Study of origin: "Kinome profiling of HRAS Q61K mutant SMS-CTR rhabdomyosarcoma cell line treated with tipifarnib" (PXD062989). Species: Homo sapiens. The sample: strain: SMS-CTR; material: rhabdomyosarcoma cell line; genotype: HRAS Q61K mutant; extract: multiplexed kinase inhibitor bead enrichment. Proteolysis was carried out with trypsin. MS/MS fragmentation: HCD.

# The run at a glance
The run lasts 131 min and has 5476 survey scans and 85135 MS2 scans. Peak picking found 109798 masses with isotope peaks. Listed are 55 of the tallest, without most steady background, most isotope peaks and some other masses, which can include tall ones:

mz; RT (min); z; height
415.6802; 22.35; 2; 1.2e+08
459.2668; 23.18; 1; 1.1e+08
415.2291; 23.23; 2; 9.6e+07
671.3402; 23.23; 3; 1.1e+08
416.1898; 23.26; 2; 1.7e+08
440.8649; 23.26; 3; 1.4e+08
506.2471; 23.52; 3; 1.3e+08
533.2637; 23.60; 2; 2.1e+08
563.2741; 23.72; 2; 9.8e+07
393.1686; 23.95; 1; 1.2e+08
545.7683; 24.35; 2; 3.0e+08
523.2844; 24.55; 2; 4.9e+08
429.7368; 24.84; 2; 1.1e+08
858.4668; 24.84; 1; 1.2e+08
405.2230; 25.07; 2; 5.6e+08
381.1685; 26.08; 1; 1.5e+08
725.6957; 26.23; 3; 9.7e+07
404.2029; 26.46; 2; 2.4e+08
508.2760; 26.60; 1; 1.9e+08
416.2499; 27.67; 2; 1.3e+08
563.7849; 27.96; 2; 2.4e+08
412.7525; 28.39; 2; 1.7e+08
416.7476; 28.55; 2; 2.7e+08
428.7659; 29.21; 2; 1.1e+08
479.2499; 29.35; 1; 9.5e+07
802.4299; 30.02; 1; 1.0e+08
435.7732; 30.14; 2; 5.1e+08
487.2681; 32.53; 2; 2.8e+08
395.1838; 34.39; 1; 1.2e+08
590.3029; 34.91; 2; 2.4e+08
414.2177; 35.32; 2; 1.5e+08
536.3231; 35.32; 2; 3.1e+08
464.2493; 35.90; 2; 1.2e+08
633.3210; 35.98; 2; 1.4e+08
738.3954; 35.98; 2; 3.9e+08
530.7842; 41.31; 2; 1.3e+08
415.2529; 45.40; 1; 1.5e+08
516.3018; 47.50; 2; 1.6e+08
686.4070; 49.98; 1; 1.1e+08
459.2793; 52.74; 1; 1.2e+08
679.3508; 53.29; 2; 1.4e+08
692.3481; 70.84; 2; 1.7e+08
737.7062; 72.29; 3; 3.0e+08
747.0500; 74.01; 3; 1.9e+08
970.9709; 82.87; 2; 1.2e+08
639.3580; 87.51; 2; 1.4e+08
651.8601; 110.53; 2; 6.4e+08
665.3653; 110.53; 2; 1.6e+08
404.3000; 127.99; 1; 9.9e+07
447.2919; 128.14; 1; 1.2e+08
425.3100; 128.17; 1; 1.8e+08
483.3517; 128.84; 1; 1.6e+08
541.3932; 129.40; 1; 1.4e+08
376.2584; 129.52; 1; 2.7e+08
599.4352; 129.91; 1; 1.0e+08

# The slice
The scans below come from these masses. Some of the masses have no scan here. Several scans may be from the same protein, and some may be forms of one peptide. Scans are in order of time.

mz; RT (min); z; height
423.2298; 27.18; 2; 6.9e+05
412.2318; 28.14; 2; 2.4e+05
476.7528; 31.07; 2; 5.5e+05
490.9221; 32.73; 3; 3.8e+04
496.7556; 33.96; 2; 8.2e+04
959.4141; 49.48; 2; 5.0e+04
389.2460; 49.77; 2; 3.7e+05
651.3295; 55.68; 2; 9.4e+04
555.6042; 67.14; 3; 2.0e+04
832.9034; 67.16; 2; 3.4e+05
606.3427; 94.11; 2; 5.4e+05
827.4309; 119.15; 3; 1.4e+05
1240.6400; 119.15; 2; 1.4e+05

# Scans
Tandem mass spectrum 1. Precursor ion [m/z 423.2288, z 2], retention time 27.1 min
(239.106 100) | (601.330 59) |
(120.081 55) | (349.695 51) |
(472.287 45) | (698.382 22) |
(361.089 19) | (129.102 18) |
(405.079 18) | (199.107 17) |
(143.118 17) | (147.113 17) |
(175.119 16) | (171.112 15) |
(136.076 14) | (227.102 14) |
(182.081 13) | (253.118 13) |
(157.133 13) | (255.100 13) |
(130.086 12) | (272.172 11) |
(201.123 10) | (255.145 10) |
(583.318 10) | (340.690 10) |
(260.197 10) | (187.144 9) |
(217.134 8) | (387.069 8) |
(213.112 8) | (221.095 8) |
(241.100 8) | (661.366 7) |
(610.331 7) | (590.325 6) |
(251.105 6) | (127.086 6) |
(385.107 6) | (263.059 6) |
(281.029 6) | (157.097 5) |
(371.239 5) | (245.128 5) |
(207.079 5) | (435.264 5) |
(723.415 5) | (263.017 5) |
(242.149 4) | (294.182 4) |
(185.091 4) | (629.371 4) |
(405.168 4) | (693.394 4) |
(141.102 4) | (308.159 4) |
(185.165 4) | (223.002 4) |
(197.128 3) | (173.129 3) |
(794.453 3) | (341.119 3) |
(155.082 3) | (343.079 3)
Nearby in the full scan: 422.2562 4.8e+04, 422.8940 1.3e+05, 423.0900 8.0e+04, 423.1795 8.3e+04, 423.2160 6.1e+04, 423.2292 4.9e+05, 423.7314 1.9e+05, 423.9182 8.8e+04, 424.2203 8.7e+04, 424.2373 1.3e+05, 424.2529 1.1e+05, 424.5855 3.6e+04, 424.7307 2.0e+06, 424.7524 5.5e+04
Interpretation: FPETVPR
How sure: very high, 99%
Next best: none
Fragment annotation:
175.119 → y1
272.172 → y2
371.239 → y3
472.287 → y4
601.330 → y5
698.382 → y6
349.695 → y6++
245.128 → b2
255.145 → y2-NH3
583.318 → y5-H2O
340.690 → y6-H2O++
217.134 → a2
120.081 → immonium F

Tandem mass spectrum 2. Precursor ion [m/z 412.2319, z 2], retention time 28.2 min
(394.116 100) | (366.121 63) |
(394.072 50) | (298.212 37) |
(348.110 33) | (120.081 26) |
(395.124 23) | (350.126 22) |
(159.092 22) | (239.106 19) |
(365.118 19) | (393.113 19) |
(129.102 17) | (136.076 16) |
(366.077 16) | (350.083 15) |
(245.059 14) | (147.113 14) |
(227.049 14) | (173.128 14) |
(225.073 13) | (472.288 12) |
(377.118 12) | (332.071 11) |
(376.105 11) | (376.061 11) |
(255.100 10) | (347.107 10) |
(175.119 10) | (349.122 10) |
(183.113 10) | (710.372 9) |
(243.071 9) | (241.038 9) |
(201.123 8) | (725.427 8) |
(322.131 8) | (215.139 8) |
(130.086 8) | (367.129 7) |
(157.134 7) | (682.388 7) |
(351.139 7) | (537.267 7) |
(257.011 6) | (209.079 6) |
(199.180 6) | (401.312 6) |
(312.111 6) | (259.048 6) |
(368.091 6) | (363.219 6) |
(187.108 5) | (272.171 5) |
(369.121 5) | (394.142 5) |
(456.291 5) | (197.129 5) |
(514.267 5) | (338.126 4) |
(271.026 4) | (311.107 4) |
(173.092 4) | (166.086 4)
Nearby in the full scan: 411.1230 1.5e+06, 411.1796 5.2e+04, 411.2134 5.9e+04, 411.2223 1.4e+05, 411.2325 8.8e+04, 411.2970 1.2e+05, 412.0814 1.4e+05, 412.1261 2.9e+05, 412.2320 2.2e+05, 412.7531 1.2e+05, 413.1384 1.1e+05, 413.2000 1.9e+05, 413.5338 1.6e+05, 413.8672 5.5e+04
Interpretation: IDVSYVK
How sure: very low, 25%
Next best: none
Fragment annotation:
147.113 → y1
710.372 → y6
129.102 → y1-H2O
130.086 → y1-NH3
201.123 → a2
136.076 → immonium Y

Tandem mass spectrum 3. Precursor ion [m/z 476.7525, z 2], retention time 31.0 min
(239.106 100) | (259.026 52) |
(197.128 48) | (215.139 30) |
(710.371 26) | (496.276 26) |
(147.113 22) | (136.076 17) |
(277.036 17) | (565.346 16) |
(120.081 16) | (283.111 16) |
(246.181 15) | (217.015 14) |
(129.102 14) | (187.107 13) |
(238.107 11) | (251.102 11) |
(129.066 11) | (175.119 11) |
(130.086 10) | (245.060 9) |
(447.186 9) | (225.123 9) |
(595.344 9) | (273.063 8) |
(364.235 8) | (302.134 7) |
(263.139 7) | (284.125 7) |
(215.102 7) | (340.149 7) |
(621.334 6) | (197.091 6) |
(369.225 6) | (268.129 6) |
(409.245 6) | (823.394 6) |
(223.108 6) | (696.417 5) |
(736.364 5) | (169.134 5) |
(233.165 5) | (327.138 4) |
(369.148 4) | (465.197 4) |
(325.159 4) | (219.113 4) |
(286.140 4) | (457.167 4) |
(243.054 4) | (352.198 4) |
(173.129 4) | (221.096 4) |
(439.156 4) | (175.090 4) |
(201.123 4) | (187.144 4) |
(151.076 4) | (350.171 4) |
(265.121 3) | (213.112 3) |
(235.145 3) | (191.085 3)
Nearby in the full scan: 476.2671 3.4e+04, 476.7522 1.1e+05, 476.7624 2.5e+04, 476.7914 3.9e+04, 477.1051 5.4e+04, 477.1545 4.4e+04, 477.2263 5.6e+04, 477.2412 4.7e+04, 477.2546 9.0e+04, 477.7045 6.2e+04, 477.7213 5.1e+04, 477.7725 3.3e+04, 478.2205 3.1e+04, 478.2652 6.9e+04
Interpretation: EIDVSYVK
How sure: very high, 99%
Next best: none
Fragment annotation:
147.113 → y1
246.181 → y2
409.245 → y3
496.276 → y4
595.344 → y5
710.371 → y6
129.102 → y1-H2O
130.086 → y1-NH3
225.123 → b2-H2O
340.149 → b3-H2O
215.139 → a2
284.125 → int DVS-H2O
302.134 → int DVS
350.171 → int VSY
465.197 → int DVSY
136.076 → immonium Y

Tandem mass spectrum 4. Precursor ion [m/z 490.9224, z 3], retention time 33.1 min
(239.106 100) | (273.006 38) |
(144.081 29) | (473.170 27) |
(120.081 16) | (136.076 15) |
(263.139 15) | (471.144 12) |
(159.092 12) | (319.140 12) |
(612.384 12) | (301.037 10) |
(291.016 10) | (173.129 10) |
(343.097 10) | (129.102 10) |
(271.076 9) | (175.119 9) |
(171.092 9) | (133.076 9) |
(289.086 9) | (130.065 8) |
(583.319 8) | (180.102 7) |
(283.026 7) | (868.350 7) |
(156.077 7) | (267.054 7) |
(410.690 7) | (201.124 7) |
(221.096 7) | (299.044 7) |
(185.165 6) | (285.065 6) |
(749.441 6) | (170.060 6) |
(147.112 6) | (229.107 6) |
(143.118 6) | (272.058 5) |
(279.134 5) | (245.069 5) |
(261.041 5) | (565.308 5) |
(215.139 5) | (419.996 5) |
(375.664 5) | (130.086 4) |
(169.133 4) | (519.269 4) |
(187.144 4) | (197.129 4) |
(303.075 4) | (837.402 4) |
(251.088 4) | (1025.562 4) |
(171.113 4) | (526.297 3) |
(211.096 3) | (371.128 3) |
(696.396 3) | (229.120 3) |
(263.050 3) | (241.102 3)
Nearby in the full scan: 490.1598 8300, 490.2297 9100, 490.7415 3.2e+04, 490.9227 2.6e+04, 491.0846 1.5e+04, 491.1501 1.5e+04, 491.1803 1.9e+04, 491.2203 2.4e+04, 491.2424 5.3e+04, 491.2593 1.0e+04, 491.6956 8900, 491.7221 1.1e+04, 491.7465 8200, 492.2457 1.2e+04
Interpretation: IM(+15.99)GQFEHPNIIR
How sure: low, 45%
Next best: none
Fragment annotation:
175.119 → y1
612.384 → y5
749.441 → y6
1025.562 → y8
197.129 → b2-CH4SO
120.081 → immonium F

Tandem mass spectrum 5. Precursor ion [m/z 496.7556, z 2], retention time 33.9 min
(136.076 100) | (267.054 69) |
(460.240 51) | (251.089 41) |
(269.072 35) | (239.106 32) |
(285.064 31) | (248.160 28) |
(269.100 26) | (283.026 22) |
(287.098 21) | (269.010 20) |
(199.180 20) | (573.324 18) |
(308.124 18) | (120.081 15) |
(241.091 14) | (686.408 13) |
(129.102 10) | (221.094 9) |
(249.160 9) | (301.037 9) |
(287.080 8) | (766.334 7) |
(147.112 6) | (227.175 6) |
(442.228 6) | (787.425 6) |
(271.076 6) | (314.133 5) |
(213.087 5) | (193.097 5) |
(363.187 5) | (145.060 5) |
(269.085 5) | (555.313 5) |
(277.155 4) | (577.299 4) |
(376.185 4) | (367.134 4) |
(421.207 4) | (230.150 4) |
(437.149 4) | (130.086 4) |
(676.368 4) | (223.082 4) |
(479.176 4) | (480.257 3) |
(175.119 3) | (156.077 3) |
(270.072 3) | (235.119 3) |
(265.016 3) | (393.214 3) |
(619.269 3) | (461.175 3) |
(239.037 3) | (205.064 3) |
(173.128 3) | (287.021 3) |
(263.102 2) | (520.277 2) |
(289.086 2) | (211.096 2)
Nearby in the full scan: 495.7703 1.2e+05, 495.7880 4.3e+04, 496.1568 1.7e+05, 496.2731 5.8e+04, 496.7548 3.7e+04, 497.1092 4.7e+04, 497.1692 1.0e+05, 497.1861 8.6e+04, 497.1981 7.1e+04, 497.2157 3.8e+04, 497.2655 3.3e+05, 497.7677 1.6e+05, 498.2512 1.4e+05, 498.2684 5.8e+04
Interpretation: LLFDQNDK
How sure: low, 50%
Next best: none
Fragment annotation:
147.112 → y1
376.185 → y3
619.269 → y5
766.334 → y6
227.175 → b2
129.102 → y1-H2O
130.086 → y1-NH3
199.180 → a2
120.081 → immonium F

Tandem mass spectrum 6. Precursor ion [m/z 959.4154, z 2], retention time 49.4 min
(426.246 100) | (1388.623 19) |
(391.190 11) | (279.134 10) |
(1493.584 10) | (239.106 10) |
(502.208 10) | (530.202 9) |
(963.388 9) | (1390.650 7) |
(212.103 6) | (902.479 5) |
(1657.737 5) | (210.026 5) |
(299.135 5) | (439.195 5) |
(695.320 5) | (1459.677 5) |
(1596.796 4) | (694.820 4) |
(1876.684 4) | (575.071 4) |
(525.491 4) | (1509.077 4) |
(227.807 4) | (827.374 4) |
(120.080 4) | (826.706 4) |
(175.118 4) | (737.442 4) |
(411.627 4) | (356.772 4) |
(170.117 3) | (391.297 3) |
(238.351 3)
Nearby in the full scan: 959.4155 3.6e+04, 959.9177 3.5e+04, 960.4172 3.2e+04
Interpretation: PGGSC(+57.02)APC(+57.02)GGDLTFDPGPR
How sure: high, 90%
Next best: none
Fragment annotation:
175.118 → y1
426.246 → y4
902.479 → y8
1388.623 → y13
694.820 → y13++
1459.677 → y14
212.103 → b3
299.135 → b4
530.202 → b6
502.208 → a6
120.080 → immonium F
695.320 → y13++ isotope

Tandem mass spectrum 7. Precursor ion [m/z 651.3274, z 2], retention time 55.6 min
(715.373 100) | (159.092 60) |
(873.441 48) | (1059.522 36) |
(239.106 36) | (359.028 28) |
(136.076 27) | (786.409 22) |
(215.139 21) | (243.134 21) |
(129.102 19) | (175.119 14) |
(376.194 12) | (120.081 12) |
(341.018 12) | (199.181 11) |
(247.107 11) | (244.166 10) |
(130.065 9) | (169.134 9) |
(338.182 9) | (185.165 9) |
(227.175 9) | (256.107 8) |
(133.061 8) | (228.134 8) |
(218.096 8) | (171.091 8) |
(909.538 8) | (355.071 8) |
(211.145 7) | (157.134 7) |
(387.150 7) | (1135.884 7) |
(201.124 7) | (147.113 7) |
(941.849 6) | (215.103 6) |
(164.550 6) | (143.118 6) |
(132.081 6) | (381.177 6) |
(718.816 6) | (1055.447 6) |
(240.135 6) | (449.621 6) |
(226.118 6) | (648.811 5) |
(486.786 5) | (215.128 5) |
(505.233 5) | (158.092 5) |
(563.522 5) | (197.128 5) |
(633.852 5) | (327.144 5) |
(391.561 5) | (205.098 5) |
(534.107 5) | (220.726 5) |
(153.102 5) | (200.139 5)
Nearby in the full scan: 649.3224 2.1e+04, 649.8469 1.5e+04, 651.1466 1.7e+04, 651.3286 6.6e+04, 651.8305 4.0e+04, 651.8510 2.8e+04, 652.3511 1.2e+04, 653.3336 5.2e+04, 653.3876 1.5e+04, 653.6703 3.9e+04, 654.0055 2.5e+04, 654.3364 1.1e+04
Interpretation: LEWSAPLESGGR
How sure: very high, 99%
Next best: none
Fragment annotation:
175.119 → y1
376.194 → y4
505.233 → y5
715.373 → y7
786.409 → y8
873.441 → y9
1059.522 → y10
243.134 → b2
158.092 → y1-NH3
215.139 → a2
211.145 → int PL
159.092 → immonium W

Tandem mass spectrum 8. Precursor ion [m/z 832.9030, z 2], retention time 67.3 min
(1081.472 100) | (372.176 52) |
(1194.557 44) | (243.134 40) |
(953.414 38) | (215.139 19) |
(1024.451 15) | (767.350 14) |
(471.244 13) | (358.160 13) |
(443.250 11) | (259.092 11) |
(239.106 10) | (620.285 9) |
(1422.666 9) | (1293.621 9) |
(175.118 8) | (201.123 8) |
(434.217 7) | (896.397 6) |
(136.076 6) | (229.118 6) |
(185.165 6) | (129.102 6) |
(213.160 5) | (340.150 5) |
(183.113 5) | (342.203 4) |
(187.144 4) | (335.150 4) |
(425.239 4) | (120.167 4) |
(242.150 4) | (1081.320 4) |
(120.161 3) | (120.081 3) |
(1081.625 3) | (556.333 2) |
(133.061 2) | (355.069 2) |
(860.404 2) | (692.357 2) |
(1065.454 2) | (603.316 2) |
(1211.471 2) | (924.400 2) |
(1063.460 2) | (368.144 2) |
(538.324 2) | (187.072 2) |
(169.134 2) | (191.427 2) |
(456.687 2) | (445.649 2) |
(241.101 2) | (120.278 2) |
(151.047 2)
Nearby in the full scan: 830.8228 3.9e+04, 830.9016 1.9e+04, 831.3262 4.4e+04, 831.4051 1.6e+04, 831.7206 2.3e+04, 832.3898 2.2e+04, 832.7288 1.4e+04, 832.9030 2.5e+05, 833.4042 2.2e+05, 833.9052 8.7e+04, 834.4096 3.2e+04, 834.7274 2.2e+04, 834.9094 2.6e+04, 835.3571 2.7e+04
Interpretation: IEEVIGAGEFGEVC(+57.02)R
How sure: very high, 99%
Next best: none
Fragment annotation:
175.118 → y1
335.150 → y2
434.217 → y3
620.285 → y5
767.350 → y6
896.397 → y7
953.414 → y8
1024.451 → y9
1081.472 → y10
1194.557 → y11
1293.621 → y12
1422.666 → y13
243.134 → b2
372.176 → b3
471.244 → b4
1063.460 → y10-H2O
215.139 → a2
443.250 → a4
185.165 → int VI-CO
187.072 → int GE
201.123 → int EV-CO
213.160 → int VI
229.118 → int EV
242.150 → int IGA
259.092 → int EE
340.150 → int EEV-H2O
342.203 → int EVI
358.160 → int EEV
120.081 → immonium F

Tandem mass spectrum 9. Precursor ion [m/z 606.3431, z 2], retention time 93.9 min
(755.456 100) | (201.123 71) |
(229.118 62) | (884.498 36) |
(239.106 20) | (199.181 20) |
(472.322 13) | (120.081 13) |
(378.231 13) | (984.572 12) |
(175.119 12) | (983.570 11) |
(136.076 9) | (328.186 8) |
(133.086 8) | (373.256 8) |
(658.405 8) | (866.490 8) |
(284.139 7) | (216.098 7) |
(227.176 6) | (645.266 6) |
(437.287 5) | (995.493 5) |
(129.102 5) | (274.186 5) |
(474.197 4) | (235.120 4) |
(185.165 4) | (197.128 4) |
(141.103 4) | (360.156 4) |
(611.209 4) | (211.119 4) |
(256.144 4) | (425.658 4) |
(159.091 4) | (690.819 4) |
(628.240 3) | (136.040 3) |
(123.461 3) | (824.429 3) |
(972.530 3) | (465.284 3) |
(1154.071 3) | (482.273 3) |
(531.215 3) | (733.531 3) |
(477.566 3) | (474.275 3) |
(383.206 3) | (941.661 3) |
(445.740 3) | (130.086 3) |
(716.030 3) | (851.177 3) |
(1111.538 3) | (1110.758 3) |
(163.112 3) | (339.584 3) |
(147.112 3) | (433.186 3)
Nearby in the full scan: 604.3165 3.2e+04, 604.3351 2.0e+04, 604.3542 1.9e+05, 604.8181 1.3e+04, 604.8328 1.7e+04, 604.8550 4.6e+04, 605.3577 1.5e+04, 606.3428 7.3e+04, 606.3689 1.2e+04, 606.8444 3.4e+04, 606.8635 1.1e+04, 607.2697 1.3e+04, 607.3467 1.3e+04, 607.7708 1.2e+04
Interpretation: DLVEPWVVVR
How sure: very high, 99%
Next best: none
Fragment annotation:
175.119 → y1
274.186 → y2
373.256 → y3
472.322 → y4
658.405 → y5
755.456 → y6
378.231 → y6++
884.498 → y7
983.570 → y8
229.118 → b2
328.186 → b3
866.490 → y7-H2O
201.123 → a2
256.144 → int PW-CO
284.139 → int PW
383.206 → int PWV
482.273 → int PWVV
159.091 → immonium W
984.572 → y8 isotope

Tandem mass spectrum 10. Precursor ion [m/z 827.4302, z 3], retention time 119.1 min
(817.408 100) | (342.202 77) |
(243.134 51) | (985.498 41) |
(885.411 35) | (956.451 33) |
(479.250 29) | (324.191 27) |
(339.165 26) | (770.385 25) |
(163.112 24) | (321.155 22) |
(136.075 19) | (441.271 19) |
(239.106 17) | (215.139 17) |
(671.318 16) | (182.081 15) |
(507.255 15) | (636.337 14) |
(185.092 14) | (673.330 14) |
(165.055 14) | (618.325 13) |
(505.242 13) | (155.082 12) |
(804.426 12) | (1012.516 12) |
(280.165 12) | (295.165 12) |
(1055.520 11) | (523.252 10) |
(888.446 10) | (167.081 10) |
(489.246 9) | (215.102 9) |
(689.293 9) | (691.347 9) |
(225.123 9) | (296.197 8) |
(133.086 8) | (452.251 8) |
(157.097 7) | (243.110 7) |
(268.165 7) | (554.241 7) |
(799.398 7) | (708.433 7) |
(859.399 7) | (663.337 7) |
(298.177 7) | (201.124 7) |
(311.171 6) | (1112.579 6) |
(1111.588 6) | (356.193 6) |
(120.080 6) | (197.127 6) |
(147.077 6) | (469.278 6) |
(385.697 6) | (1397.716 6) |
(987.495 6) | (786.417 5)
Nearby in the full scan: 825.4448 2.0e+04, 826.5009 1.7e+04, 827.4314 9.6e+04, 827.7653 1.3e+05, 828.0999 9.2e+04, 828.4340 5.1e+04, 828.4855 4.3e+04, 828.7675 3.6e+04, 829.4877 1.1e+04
Interpretation: ELVVPVAGSC(+57.02)VVDAVPAPGPSPSLY
How sure: very high, 99%
Next best: none
Fragment annotation:
182.081 → y1
295.165 → y2
479.250 → y4
663.337 → y6
817.408 → y8
888.446 → y9
985.498 → y10
243.134 → b2
342.202 → b3
441.271 → b4
708.433 → b7
1012.516 → b10
1111.588 → b11
799.398 → y8-H2O
225.123 → b2-H2O
324.191 → b3-H2O
215.139 → a2
155.082 → int PG
157.097 → int PS-CO
167.081 → int PS-H2O
185.092 → int PS
197.127 → int VP
201.124 → int SL
215.102 → int VD
268.165 → int PVA
280.165 → int PSL-H2O
296.197 → int VVP
298.177 → int PSL
339.165 → int PGPS
507.255 → int PAPGPS
523.252 → int PGPSPS
136.075 → immonium Y

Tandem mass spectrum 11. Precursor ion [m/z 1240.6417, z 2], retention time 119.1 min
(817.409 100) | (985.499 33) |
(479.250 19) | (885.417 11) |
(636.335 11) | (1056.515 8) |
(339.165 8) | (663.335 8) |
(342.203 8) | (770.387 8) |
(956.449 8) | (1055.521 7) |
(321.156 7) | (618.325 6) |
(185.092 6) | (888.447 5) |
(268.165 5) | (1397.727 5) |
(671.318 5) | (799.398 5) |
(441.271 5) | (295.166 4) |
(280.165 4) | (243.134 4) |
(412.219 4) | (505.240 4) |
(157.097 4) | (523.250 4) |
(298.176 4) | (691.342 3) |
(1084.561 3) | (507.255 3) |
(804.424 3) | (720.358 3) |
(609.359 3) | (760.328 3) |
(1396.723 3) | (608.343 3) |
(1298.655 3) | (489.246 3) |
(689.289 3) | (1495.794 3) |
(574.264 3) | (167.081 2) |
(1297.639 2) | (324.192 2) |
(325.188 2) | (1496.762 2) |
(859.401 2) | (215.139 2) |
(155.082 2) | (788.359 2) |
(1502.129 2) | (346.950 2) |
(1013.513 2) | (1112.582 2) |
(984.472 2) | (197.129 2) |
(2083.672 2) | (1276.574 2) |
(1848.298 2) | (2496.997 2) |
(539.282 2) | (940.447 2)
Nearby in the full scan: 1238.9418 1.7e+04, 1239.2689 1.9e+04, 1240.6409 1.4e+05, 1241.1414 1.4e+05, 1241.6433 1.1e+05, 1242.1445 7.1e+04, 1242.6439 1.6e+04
The same neutral mass as scan 10, in a different charge state and at about the same time. The peaks in common include scan 10's b3, b4, y2, y4, y6, y8, y9 and y10.
Interpretation: ELVVPVAGSC(+57.02)VVDAVPAPGPSPSLY
How sure: high, 90%
Next best: none
Fragment annotation:
295.166 → y2
479.250 → y4
663.335 → y6
720.358 → y7
817.409 → y8
888.447 → y9
985.499 → y10
1084.561 → y11
243.134 → b2
342.203 → b3
441.271 → b4
1396.723 → b14
1495.794 → b15
799.398 → y8-H2O
324.192 → b3-H2O
215.139 → a2
155.082 → int PG
157.097 → int PS-CO
167.081 → int PS-H2O
185.092 → int PS
197.129 → int VP
268.165 → int PVA
280.165 → int PSL-H2O
298.176 → int PSL
325.188 → int PVAG
339.165 → int PGPS
412.219 → int PVAGS
507.255 → int PAPGPS
523.250 → int PGPSPS
1397.727 → b14 isotope

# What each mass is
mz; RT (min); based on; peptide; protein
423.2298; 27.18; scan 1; FPETVPR; EPHB4
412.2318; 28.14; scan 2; IDVSYVK (only a guess); EPHB4, if the peptide is right
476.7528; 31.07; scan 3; EIDVSYVK; EPHB4
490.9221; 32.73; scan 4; IM(+15.99)GQFEHPNIIR (only a guess); EPHB4, if the peptide is right
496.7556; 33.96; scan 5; LLFDQNDK (uncertain); CRTAP, if the peptide is right
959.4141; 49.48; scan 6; PGGSC(+57.02)APC(+57.02)GGDLTFDPGPR; EPHB4
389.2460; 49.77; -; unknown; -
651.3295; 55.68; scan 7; LEWSAPLESGGR; EPHB4
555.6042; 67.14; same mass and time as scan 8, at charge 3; IEEVIGAGEFGEVC(+57.02)R; EPHB4 (or a close relative)
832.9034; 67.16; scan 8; IEEVIGAGEFGEVC(+57.02)R; EPHB4 (or a close relative)
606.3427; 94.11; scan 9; DLVEPWVVVR; EPHB4
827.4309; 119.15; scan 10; ELVVPVAGSC(+57.02)VVDAVPAPGPSPSLY; EPHB4
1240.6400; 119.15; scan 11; ELVVPVAGSC(+57.02)VVDAVPAPGPSPSLY; EPHB4

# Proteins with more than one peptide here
- Scans 1, 3, 6, 7, 8, 9, 10 and 11: 7 peptides of Ephrin type-B receptor 4 (EPHB4, P54760). These scans cover residues 207-238, 341-352, 366-394 and 609-631 of its 987 residues. 1 of the peptides could also come from a close relative. Scans 2 and 4 may belong here too.